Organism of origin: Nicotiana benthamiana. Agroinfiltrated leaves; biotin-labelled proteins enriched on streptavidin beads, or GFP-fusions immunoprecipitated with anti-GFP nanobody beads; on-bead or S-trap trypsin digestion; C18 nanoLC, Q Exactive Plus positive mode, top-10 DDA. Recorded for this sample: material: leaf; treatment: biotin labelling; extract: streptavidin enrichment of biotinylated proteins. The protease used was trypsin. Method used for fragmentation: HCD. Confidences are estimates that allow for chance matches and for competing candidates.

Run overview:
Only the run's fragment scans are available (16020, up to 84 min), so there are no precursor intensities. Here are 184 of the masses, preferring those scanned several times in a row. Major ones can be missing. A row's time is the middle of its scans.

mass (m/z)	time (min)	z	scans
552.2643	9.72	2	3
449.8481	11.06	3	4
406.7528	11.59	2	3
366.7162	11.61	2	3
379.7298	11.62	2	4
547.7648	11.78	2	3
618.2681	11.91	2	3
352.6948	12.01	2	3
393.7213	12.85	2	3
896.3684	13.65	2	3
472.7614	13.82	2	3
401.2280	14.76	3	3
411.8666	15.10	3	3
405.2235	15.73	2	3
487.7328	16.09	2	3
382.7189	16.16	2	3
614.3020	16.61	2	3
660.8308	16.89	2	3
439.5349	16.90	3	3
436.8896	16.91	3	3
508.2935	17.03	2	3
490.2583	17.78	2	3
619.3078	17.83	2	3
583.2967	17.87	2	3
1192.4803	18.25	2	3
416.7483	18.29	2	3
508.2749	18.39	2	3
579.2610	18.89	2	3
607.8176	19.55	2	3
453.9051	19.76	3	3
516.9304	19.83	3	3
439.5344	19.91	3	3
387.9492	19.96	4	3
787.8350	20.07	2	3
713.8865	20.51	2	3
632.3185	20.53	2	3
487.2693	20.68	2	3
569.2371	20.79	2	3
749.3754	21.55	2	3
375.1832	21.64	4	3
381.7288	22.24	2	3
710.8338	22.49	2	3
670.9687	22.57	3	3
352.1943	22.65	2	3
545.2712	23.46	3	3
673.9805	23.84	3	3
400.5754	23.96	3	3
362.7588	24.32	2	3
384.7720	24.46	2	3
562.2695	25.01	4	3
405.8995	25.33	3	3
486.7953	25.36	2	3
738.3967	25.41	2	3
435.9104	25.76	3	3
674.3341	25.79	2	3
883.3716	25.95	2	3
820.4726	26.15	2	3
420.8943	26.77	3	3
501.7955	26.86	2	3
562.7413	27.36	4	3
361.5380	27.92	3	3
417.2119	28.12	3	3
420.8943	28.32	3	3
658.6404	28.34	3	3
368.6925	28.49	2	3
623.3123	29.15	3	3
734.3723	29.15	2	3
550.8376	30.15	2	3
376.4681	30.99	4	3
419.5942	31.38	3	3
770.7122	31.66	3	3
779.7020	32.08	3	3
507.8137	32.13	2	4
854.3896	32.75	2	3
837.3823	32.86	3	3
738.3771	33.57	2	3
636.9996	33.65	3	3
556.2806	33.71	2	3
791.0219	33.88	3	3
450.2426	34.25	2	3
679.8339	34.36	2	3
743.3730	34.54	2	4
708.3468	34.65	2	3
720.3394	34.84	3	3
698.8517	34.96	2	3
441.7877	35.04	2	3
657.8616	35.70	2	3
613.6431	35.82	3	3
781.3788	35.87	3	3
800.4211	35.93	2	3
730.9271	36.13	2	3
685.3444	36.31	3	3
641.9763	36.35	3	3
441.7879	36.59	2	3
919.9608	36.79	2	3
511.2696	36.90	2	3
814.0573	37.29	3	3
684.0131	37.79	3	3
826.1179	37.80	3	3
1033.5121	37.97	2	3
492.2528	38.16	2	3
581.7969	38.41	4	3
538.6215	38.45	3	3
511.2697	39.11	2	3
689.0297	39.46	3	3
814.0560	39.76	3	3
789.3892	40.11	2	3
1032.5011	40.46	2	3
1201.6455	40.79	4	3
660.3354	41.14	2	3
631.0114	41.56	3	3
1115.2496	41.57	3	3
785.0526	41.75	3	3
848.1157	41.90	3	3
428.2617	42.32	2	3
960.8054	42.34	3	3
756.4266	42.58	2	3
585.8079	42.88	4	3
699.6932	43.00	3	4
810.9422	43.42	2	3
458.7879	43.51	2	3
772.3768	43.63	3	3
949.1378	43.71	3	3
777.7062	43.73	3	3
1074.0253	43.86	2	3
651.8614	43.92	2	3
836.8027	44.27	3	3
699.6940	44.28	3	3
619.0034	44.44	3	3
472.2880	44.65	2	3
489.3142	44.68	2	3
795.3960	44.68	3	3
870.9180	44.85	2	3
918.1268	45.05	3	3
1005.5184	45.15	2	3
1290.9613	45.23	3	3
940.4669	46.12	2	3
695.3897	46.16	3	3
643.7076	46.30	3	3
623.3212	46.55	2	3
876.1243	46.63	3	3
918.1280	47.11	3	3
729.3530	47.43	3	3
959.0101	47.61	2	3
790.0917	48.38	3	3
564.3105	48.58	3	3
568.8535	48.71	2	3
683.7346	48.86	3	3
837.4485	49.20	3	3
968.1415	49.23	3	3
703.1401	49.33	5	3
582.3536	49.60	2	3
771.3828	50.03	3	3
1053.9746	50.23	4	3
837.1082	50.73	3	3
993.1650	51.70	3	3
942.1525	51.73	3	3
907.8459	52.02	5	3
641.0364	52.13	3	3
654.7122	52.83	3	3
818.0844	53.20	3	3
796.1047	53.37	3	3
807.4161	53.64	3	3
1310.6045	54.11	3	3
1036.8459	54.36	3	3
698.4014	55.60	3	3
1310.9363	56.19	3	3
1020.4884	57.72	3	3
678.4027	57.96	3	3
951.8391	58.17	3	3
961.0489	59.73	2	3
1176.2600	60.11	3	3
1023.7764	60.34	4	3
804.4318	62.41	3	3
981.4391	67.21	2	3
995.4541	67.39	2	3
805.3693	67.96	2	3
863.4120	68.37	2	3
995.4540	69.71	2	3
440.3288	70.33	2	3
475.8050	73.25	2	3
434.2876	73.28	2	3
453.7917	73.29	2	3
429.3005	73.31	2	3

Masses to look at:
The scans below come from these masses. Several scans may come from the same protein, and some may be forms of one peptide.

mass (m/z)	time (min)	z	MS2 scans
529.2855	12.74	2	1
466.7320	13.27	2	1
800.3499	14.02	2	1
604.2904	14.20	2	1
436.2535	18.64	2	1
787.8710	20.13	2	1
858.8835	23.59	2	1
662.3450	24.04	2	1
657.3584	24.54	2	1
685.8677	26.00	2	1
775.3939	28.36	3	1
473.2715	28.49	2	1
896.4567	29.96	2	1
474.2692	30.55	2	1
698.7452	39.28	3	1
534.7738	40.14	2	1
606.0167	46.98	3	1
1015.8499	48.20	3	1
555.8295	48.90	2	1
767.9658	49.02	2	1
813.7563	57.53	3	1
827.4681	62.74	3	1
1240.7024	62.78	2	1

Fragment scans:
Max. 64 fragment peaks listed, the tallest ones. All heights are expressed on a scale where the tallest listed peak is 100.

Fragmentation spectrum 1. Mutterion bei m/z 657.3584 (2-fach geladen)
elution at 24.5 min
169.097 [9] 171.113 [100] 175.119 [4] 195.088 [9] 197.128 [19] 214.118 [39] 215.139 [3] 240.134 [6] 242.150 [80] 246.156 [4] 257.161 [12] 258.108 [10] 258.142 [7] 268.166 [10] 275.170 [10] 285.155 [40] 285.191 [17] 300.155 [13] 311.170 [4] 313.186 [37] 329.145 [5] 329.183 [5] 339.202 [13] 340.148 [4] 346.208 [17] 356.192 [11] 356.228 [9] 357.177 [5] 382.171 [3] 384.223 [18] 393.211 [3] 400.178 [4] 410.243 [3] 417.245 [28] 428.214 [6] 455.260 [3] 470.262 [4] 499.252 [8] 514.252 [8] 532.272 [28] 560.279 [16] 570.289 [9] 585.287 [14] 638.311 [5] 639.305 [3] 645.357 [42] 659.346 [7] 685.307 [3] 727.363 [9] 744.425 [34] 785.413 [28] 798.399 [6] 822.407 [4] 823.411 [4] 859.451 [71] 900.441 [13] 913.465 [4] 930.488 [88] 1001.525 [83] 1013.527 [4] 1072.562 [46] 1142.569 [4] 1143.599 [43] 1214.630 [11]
Peptide: VAAAAADVLDAAQK (confident, 99%)
Protein: Skin secretory protein xP2 (LOC104231816, A0A1U7X8B6, Nicotiana sylvestris)
Explained peaks: 171.113 is b2; 214.118 is internal-AAA; 242.150 is b3; 257.161 is y2-H2O; 258.108 is internal-AAD; 258.142 is y2-NH3; 275.170 is y2; 285.155 is internal-AAAA; 285.191 is a4; 313.186 is b4; 329.145 is internal-AAAD; 329.183 is y3-NH3; 346.208 is y3; 356.228 is a5; 357.177 is internal-AADV; 384.223 is b5; 417.245 is y4; 455.260 is b6; 532.272 is y5; 570.289 is b7; 645.357 is y6; 744.425 is y7; 859.451 is y8; 913.465 is y9-NH3; 930.488 is y9; 1001.525 is y10; 1072.562 is y11; 1143.599 is y12; 1214.630 is y13
Probably co-isolated: GLEIDPNNEALK/2 at m/z 656.84, with 300.155 is b3; 785.413 is y7; 900.441 is y8; 1013.527 is y9; 1142.569 is y10

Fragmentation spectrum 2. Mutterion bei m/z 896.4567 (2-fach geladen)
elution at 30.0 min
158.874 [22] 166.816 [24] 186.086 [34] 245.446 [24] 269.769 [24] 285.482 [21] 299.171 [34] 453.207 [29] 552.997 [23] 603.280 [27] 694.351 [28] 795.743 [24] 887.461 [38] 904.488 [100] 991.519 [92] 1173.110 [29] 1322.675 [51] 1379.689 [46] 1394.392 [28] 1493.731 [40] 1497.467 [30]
Peptide: QGINGPAYSPIFNNTAK (fairly confident, 90%)
Protein: Cytochrome P450 734A1 (LOC104237591, A0A1U7XT46, Nicotiana sylvestris)
Explained peaks: 186.086 is b2; 299.171 is b3; 453.207 is b5-NH3; 694.351 is y6; 904.488 is y8; 991.519 is y9; 1322.675 is y12; 1379.689 is y13; 1493.731 is y14

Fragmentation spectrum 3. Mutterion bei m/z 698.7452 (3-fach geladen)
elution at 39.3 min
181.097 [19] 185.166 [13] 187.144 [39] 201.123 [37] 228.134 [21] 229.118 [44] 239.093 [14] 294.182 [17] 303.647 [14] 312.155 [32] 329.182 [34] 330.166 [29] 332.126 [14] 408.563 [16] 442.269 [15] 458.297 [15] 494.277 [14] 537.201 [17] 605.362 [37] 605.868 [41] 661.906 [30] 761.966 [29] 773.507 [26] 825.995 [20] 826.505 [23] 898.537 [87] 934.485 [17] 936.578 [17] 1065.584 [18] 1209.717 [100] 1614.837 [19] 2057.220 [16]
Peptide: LDTLQSLLPTLPSKQPLTK with an M+1 precursor (fairly confident, 90%)
Protein: Syntaxin-52-like (LOC104224075, A0A1U7W9Q4, Nicotiana sylvestris)
Explained peaks: 201.123 is a2; 229.118 is b2; 312.155 is b3-H2O; 329.182 is internal-LQS; 330.166 is b3; 442.269 is internal-LQSL; 458.297 is y4; 605.362 is y11^2+; 605.868 is y11^2+ M+1; 661.906 is y12^2+; 761.966 is y14^2+; 825.995 is y15^2+; 898.537 is y8; 1065.584 is b10-NH3; 1209.717 is y11

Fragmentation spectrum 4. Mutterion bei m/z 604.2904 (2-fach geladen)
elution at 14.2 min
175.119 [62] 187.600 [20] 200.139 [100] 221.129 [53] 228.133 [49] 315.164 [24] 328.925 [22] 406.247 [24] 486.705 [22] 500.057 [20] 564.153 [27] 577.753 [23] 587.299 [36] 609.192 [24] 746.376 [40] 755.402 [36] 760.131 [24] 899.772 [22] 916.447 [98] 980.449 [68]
Peptide: NLSM(+15.99)GQIDASR (fairly confident, 90%)
Protein: 25.3 kDa vesicle transport protein-like isoform X1 (LOC104217349, A0A1U7VLN2, Nicotiana sylvestris)
Explained peaks: 175.119 is y1; 200.139 is a2; 228.133 is b2; 315.164 is b3; 746.376 is y7; 916.447 is y9-CH4SO; 980.449 is y9

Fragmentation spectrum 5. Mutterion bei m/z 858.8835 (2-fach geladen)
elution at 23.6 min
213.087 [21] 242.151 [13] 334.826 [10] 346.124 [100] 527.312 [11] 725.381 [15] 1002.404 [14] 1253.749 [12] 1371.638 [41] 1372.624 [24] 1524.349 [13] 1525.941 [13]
Peptide: LQKPEEPDFSAEPDD (tentative, 60%); else none of these (tentative, 40%)
Protein: Probable cyclic nucleotide-gated ion channel 17 (LOC104235407, A0A1U7X9D5, Nicotiana sylvestris), if the peptide is right
Explained peaks: 213.087 is internal-PD; 242.151 is b2; 346.124 is y3; 725.381 is b6; 1371.638 is b12

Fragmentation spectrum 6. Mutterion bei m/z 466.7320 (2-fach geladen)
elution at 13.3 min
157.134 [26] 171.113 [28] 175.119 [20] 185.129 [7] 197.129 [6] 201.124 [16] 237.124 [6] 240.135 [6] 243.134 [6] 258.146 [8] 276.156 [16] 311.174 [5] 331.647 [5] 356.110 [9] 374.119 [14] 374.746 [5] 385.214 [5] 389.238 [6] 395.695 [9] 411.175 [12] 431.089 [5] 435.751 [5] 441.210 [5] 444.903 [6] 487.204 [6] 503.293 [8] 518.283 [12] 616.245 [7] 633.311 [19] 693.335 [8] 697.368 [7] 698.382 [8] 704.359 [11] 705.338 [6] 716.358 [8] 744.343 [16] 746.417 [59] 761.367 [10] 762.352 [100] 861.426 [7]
Peptide: AVEDELEK (confident, 99%)
Protein: Hypersensitive-induced response protein 1-like (LOC104223153, A0A1U7VYI0, Nicotiana sylvestris)
Explained peaks: 171.113 is b2; 243.134 is internal-EL; 258.146 is y2-H2O; 276.156 is y2; 356.110 is internal-EDE-H2O; 374.119 is internal-EDE; 389.238 is y3; 487.204 is internal-EDEL; 518.283 is y4; 633.311 is y5; 744.343 is y6-H2O; 762.352 is y6; 861.426 is y7

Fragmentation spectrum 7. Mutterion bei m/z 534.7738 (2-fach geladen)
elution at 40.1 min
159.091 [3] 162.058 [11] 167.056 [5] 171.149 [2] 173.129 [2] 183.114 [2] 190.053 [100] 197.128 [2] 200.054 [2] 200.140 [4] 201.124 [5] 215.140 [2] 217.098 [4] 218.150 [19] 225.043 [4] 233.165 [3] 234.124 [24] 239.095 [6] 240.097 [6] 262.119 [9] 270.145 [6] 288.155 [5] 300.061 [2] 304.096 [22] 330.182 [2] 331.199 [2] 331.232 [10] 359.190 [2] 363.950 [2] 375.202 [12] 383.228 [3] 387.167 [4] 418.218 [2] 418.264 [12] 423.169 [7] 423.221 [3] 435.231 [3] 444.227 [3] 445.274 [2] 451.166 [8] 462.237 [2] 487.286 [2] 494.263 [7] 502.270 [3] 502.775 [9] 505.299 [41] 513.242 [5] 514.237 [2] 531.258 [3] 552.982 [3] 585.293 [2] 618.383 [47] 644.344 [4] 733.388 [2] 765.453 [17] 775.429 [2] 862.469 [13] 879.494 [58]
Peptide: (+42.01)-M(+15.99)NFLSSLAK (confident, 99%)
Protein: Skin secretory protein xP2 (LOC104231816, A0A1U7X8B6, Nicotiana sylvestris)
Explained peaks: 162.058 is a1; 190.053 is b1; 200.140 is y2-H2O; 201.124 is y2-NH3; 218.150 is y2; 234.124 is internal-NF-CO; 240.097 is b2-CH4SO; 262.119 is internal-NF; 270.145 is internal-LSS-H2O; 288.155 is internal-LSS; 304.096 is b2; 331.232 is y3; 359.190 is internal-SSLA; 375.202 is internal-NFL; 383.228 is y7^2+; 387.167 is b3-CH4SO; 418.264 is y4; 423.169 is a3; 451.166 is b3; 462.237 is internal-NFLS; 487.286 is y5-H2O; 502.775 is p-CH4SO^2+; 505.299 is y5; 618.383 is y6; 765.453 is y7; 862.469 is y8-NH3; 879.494 is y8

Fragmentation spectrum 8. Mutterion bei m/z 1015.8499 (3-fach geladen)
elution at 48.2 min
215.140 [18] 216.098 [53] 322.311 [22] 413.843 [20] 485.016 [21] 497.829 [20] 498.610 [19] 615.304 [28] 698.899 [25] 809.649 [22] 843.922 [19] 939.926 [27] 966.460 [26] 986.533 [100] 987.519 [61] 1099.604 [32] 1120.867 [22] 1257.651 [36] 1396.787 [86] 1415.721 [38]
Peptide: SQSASASGIEDLFQDLPSILPSASSGKPQK (tentative, 60%); else none of these (tentative, 40%)
Protein: Probable ADP-ribosylation factor GTPase-activating protein AGD5 (LOC104211011, A0A1U7UZY7, Nicotiana sylvestris), if the peptide is right
Explained peaks: 216.098 is b2; 698.899 is y14^2+; 986.533 is y10; 1099.604 is y11; 1257.651 is y24^2+; 1396.787 is y14; 1415.721 is y28^2+

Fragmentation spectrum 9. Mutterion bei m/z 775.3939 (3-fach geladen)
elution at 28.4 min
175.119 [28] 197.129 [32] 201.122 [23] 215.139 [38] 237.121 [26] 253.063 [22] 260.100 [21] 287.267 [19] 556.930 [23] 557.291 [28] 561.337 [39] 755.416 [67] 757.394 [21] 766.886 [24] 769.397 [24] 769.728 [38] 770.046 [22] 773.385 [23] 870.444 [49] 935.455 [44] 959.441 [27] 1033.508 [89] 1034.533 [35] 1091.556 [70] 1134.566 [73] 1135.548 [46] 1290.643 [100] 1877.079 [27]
Peptide: unassigned

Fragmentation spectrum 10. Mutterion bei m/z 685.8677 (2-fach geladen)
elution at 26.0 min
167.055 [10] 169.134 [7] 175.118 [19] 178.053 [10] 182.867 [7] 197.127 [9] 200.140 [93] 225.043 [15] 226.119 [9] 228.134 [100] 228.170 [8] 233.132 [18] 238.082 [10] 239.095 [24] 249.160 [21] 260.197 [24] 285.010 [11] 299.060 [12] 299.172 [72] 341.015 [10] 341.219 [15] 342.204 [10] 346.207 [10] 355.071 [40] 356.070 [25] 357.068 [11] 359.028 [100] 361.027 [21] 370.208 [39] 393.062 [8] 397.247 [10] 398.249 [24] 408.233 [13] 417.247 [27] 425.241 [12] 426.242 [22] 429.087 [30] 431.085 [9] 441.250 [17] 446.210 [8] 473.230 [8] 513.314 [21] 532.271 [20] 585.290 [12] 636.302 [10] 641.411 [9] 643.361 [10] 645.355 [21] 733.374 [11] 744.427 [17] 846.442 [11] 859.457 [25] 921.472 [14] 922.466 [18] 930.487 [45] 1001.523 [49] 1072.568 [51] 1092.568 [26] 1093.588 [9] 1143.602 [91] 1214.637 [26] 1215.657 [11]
Against scan 1, the neutral mass is about 57.02 Da heavier. Shared peaks include scan 1's y6, y7, y8, y9, y10, y11, y12 and y13. Shifted by that mass: that scan's b2 to 228.134, b3 to 299.172, b4 to 370.208, b5 to 441.250.
Peptide: (+57.02)-VAAAAADVLDAAQK (fairly confident, 85%); else none of these (doubtful, 15%)
Protein: Skin secretory protein xP2 (LOC104231816, A0A1U7X8B6, Nicotiana sylvestris)
Explained peaks: 200.140 is a2; 228.134 is b2; 299.172 is b3; 346.207 is y3; 370.208 is b4; 417.247 is y4; 441.250 is b5; 532.271 is y5; 645.355 is y6; 744.427 is y7; 859.457 is y8; 930.487 is y9; 1001.523 is y10; 1072.568 is y11; 1143.602 is y12; 1214.637 is y13

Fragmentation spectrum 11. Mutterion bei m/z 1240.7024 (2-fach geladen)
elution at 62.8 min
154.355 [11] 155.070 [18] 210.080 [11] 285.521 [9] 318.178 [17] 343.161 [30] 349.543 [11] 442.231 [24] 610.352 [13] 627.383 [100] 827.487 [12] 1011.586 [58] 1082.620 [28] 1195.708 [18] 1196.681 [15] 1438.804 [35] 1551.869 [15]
Peptide: DLNVIGFGLIGWLAPSSIPVINGK (fairly confident, 90%)
Protein: Photosystem I subunit O-like isoform X1 (LOC104237017, A0A1U7XR26, Nicotiana sylvestris)
Explained peaks: 318.178 is y3; 343.161 is b3; 442.231 is b4; 610.352 is y6-NH3; 627.383 is y6; 827.487 is y8; 1011.586 is y10; 1082.620 is y11; 1195.708 is y12; 1438.804 is y14; 1551.869 is y15

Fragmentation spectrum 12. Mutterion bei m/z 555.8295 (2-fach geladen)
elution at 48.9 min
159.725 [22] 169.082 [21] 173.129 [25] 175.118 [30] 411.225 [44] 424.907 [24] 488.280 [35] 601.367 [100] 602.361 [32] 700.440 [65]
Peptide: (-17.03)-QVSLVLEAIR (fairly confident, 90%)
Protein: Cytochrome P450 734A1 (LOC104237591, A0A1U7XT46, Nicotiana sylvestris)
Explained peaks: 175.118 is y1; 411.225 is b4; 488.280 is y4; 601.367 is y5; 700.440 is y6

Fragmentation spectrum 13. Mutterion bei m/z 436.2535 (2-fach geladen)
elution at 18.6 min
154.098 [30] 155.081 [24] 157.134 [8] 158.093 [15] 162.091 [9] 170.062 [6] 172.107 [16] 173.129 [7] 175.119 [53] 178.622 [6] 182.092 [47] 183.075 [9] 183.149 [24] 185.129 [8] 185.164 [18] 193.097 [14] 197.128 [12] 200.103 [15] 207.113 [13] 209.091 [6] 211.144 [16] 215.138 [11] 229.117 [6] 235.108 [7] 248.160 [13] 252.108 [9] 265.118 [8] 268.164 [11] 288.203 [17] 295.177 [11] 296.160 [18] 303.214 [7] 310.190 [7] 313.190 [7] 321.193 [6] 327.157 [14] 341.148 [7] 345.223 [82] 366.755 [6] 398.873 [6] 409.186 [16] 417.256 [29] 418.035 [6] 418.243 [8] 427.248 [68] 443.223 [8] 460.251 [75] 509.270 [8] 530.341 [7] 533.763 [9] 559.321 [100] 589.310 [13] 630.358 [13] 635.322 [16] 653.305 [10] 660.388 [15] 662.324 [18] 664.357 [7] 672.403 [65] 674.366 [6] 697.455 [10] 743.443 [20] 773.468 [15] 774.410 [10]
Peptide: QAIVDGLR (confident, 99%)
Protein: Hypersensitive-induced response protein 1-like (LOC104223153, A0A1U7VYI0, Nicotiana sylvestris)
Explained peaks: 157.134 is internal-AI-CO; 158.093 is y1-NH3; 172.107 is a2; 175.119 is y1; 182.092 is b2-H2O; 183.075 is b2-NH3; 185.129 is internal-AI; 200.103 is b2; 288.203 is y2; 295.177 is b3-H2O; 296.160 is b3-NH3; 313.190 is b3; 345.223 is y3; 427.248 is p-H2O^2+; 443.223 is y4-NH3; 460.251 is y4; 509.270 is b5-H2O; 559.321 is y5; 672.403 is y6; 743.443 is y7

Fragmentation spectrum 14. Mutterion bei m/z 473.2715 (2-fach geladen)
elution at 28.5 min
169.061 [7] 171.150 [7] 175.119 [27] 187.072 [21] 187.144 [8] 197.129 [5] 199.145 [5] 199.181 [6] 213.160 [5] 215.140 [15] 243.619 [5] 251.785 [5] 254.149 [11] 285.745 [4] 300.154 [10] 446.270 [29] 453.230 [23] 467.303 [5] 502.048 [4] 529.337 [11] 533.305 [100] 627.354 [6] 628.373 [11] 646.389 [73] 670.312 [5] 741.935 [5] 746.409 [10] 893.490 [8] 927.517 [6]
Peptide: EGILSSLAR (confident, 99%)
Protein: alanine transaminase (LOC104232014, A0A1U7XAD2, Nicotiana sylvestris)
Explained peaks: 169.061 is b2-H2O; 175.119 is y1; 187.072 is b2; 300.154 is b3; 446.270 is y4; 533.305 is y5; 628.373 is y6-H2O; 646.389 is y6

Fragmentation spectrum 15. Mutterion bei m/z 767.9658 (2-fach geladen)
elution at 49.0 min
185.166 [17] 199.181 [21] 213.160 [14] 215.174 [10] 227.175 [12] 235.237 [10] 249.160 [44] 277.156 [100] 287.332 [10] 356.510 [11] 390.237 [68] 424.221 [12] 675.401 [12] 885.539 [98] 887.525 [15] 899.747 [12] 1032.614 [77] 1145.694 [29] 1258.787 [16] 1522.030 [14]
Peptide: LYLIFPLSSQIIK (fairly confident, 90%)
Protein: Probable cyclic nucleotide-gated ion channel 17 (LOC104235407, A0A1U7X9D5, Nicotiana sylvestris)
Explained peaks: 199.181 is internal-LI-CO; 227.175 is internal-LI; 249.160 is a2; 277.156 is b2; 390.237 is b3; 675.401 is y6; 885.539 is y8; 1032.614 is y9; 1145.694 is y10; 1258.787 is y11

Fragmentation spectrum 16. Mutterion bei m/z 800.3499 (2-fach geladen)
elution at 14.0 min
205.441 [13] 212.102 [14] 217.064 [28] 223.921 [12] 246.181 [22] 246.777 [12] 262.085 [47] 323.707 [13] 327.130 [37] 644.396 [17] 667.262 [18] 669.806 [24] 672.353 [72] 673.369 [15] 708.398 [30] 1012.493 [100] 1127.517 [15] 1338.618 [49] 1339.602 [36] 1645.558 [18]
Peptide: M(+15.99)NPNDPQDPEAEVK (fairly confident, 90%)
Protein: RPM1-interacting protein 4-like isoform X1 (LOC104222435, A0A1U7WCM3, Nicotiana sylvestris)
Explained peaks: 212.102 is internal-NP; 246.181 is y2; 262.085 is b2; 327.130 is internal-PND; 669.806 is y12^2+; 672.353 is y6; 1012.493 is y9; 1127.517 is y10; 1338.618 is y12

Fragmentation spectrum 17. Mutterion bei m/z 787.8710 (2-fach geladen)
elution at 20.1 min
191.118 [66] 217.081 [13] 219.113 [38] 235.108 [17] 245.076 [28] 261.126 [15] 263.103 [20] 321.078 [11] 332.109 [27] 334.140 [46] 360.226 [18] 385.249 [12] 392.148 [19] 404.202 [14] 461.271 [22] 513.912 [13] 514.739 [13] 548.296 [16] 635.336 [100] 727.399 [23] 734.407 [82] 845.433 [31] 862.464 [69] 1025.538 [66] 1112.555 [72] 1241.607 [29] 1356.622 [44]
Peptide: AFDESYQVSSTAAAK (confident, 99%)
Protein: Binding partner of ACD11 1 isoform X1 (LOC107759357, A0A1S3WYH8, Nicotiana tabacum)
Explained peaks: 191.118 is a2; 217.081 is internal-ES; 219.113 is b2; 235.108 is internal-FD-CO; 245.076 is internal-DE; 263.103 is internal-FD; 332.109 is internal-DES; 334.140 is b3; 360.226 is y4; 392.148 is internal-FDE; 461.271 is y5; 548.296 is y6; 635.336 is y7; 734.407 is y8; 845.433 is y9-NH3; 862.464 is y9; 1025.538 is y10; 1112.555 is y11; 1241.607 is y12; 1356.622 is y13

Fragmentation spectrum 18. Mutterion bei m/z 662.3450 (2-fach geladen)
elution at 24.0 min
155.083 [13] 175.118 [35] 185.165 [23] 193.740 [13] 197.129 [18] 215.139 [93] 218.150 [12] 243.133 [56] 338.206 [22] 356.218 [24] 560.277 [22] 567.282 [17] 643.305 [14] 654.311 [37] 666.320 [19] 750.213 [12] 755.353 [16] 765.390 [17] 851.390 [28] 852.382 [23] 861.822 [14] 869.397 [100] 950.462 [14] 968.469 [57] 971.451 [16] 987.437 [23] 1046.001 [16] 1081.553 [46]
Peptide: EILVNTSGSFEK (confident, 99%)
Protein: Cytochrome P450 734A1 (LOC104237591, A0A1U7XT46, Nicotiana sylvestris)
Explained peaks: 215.139 is a2; 243.133 is b2; 338.206 is b3-H2O; 356.218 is b3; 567.282 is y5; 654.311 is y6; 755.353 is y7; 851.390 is y8-H2O; 852.382 is y8-NH3; 869.397 is y8; 950.462 is y9-H2O; 968.469 is y9; 1081.553 is y10

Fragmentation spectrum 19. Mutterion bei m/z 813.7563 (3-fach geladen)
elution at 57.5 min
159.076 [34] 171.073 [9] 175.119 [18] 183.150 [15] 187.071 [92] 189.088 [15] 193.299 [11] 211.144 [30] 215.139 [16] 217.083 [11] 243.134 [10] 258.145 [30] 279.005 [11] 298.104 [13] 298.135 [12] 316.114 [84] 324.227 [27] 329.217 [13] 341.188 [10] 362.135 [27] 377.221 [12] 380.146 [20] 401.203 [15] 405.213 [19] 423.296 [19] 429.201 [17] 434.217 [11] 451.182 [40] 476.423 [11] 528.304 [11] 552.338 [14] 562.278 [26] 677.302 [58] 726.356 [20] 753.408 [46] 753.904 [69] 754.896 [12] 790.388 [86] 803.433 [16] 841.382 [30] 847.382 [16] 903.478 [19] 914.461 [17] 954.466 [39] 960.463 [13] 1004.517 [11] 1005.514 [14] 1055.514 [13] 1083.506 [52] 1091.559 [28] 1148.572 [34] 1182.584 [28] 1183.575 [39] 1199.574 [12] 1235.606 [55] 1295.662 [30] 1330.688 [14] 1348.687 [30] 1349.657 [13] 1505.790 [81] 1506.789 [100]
Peptide: DTYALETAILLSGSTILDQC(+57.02)VR (confident, 99%)
Protein: Binding partner of ACD11 1 isoform X1 (LOC107759357, A0A1S3WYH8, Nicotiana tabacum)
Explained peaks: 175.119 is y1; 189.088 is a2; 217.083 is b2; 258.145 is internal-LSG; 362.135 is b3-H2O; 380.146 is b3; 434.217 is y3; 451.182 is b4; 562.278 is y4; 677.302 is y5; 790.388 is y6; 847.382 is b8-H2O; 903.478 is y7; 960.463 is b9-H2O; 1004.517 is y8; 1091.559 is b10; 1148.572 is y10; 1235.606 is y11; 1330.688 is b13-H2O; 1348.687 is b13
Probably co-isolated: GEELFTGVVPILVELDGDVNGHK/3 at m/z 813.09, with 187.071 is b2; 316.114 is b3; 429.201 is b4; 726.356 is y7; 841.382 is y8; 954.466 is y9; 1083.506 is y10; 1295.662 is y12; 1505.790 is y14

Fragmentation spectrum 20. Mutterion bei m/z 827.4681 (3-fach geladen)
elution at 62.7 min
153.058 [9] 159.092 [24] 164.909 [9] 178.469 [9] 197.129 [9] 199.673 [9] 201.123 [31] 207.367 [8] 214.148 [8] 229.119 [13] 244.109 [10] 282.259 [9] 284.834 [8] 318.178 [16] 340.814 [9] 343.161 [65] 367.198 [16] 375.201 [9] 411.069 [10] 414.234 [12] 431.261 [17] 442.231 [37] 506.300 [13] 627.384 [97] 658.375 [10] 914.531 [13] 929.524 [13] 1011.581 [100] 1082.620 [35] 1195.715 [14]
The same neutral mass as scan 11, in a different charge state and at about the same time. Recurring here: scan 11's b3, b4, y3, y6, y10, y11 and y12.
Peptide: DLNVIGFGLIGWLAPSSIPVINGK (fairly confident, 90%)
Protein: Photosystem I subunit O-like isoform X1 (LOC104237017, A0A1U7XR26, Nicotiana sylvestris)
Explained peaks: 159.092 is imm. W; 197.129 is internal-PV; 201.123 is a2; 229.119 is b2; 244.109 is internal-GW; 318.178 is y3; 343.161 is b3; 375.201 is internal-IGFG; 414.234 is y4-NH3; 431.261 is y4; 442.231 is b4; 506.300 is y10^2+; 627.384 is y6; 914.531 is y9; 929.524 is b9; 1011.581 is y10; 1082.620 is y11; 1195.715 is y12

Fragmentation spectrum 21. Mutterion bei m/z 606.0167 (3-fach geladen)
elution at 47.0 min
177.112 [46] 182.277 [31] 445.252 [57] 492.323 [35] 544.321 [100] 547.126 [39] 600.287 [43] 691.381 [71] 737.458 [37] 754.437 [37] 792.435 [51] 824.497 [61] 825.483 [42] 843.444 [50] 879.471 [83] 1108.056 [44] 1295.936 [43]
Peptide: VGEKPLLSISTFVQAAR (fairly confident, 90%)
Protein: CMP-sialic acid transporter 3 isoform X1 (LOC104225497, A0A1U7WMW7, Nicotiana sylvestris)
Explained peaks: 445.252 is y4; 544.321 is y5; 737.458 is b7; 792.435 is y7; 824.497 is b8; 879.471 is y8

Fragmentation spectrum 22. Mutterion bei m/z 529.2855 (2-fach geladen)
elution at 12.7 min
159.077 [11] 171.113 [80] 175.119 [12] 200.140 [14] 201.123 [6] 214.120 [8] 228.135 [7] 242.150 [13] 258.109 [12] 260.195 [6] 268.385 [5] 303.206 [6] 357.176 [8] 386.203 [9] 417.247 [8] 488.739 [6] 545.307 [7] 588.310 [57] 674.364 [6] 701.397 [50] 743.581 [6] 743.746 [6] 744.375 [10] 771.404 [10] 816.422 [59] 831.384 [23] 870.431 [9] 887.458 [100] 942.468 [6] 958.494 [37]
Peptide: VAADLGNNGVK (confident, 99%)
Protein: Binding partner of ACD11 1 isoform X1 (LOC107759357, A0A1S3WYH8, Nicotiana tabacum)
Explained peaks: 171.113 is b2; 242.150 is b3; 258.109 is internal-AAD; 303.206 is y3; 357.176 is b4; 417.247 is y4; 588.310 is y6; 701.397 is y7; 816.422 is y8; 870.431 is y9-NH3; 887.458 is y9; 958.494 is y10

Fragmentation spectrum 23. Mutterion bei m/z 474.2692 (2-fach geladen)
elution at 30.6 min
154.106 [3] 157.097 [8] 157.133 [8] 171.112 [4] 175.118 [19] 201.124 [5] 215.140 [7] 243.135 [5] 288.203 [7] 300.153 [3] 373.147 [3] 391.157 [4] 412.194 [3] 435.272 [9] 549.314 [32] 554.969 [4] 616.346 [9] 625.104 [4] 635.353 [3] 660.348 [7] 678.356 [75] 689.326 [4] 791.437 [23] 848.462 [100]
Peptide: VGIENFIR (confident, 99%)
Protein: Probable ADP-ribosylation factor GTPase-activating protein AGD5 (LOC104211011, A0A1U7UZY7, Nicotiana sylvestris)
Explained peaks: 157.097 is b2; 171.112 is internal-GI; 175.118 is y1; 215.140 is internal-IE-CO; 243.135 is internal-IE; 288.203 is y2; 300.153 is internal-GIE; 435.272 is y3; 549.314 is y4; 678.356 is y5; 791.437 is y6; 848.462 is y7

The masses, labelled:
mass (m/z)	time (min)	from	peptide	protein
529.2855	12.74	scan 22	VAADLGNNGVK	Binding partner of ACD11 1 isoform X1 (A0A1S3WYH8)
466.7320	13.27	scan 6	AVEDELEK	Hypersensitive-induced response protein 1-like (A0A1U7VYI0)
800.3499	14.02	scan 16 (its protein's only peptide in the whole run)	M(+15.99)NPNDPQDPEAEVK	RPM1-interacting protein 4-like isoform X1 (A0A1U7WCM3) (rests on one peptide)
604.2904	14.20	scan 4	NLSM(+15.99)GQIDASR	25.3 kDa vesicle transport protein-like isoform X1 (A0A1U7VLN2)
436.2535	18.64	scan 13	QAIVDGLR	Hypersensitive-induced response protein 1-like (A0A1U7VYI0)
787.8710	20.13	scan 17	AFDESYQVSSTAAAK	Binding partner of ACD11 1 isoform X1 (A0A1S3WYH8)
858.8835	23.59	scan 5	LQKPEEPDFSAEPDD (uncertain)	Probable cyclic nucleotide-gated ion channel 17 (A0A1U7X9D5), if the peptide is right
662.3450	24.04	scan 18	EILVNTSGSFEK	Cytochrome P450 734A1 (A0A1U7XT46)
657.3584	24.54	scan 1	VAAAAADVLDAAQK	Skin secretory protein xP2 (A0A1U7X8B6)
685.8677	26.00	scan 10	(+57.02)-VAAAAADVLDAAQK	Skin secretory protein xP2 (A0A1U7X8B6)
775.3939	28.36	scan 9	unknown	-
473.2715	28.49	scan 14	EGILSSLAR	alanine transaminase (A0A1U7XAD2)
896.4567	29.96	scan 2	QGINGPAYSPIFNNTAK	Cytochrome P450 734A1 (A0A1U7XT46)
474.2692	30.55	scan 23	VGIENFIR	Probable ADP-ribosylation factor GTPase-activating protein AGD5 (A0A1U7UZY7)
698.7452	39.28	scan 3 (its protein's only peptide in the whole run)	LDTLQSLLPTLPSKQPLTK with an M+1 precursor	Syntaxin-52-like (A0A1U7W9Q4) (rests on one peptide)
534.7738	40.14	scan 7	(+42.01)-M(+15.99)NFLSSLAK	Skin secretory protein xP2 (A0A1U7X8B6)
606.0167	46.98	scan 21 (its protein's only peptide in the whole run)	VGEKPLLSISTFVQAAR	CMP-sialic acid transporter 3 isoform X1 (A0A1U7WMW7) (rests on one peptide)
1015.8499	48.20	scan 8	SQSASASGIEDLFQDLPSILPSASSGKPQK (uncertain)	Probable ADP-ribosylation factor GTPase-activating protein AGD5 (A0A1U7UZY7), if the peptide is right
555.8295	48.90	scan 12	(-17.03)-QVSLVLEAIR	Cytochrome P450 734A1 (A0A1U7XT46)
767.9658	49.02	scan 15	LYLIFPLSSQIIK	Probable cyclic nucleotide-gated ion channel 17 (A0A1U7X9D5)
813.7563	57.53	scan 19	DTYALETAILLSGSTILDQC(+57.02)VR	Binding partner of ACD11 1 isoform X1 (A0A1S3WYH8)
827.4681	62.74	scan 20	DLNVIGFGLIGWLAPSSIPVINGK	Photosystem I subunit O-like isoform X1 (A0A1U7XR26)
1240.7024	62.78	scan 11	DLNVIGFGLIGWLAPSSIPVINGK	Photosystem I subunit O-like isoform X1 (A0A1U7XR26)

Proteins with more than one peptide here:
- Scans 1, 7 and 10: 2 peptides of Skin secretory protein xP2 (LOC104231816, A0A1U7X8B6, Nicotiana sylvestris). These scans cover residues 1-9 and 59-72 of its 233 residues.
- Scans 2, 12 and 18: 3 peptides of Cytochrome P450 734A1 (LOC104237591, A0A1U7XT46, Nicotiana sylvestris). These scans cover residues 41-57, 118-129 and 234-243 of its 510 residues.
- Scans 6 and 13: 2 peptides of Hypersensitive-induced response protein 1-like (LOC104223153, A0A1U7VYI0, Nicotiana sylvestris). These scans cover residues 127-134 and 208-215 of its 285 residues.
- Scans 17, 19 and 22: 3 peptides of Binding partner of ACD11 1 isoform X1 (LOC107759357, A0A1S3WYH8, Nicotiana tabacum). These scans cover residues 53-74, 144-158 and 233-243 of its 252 residues.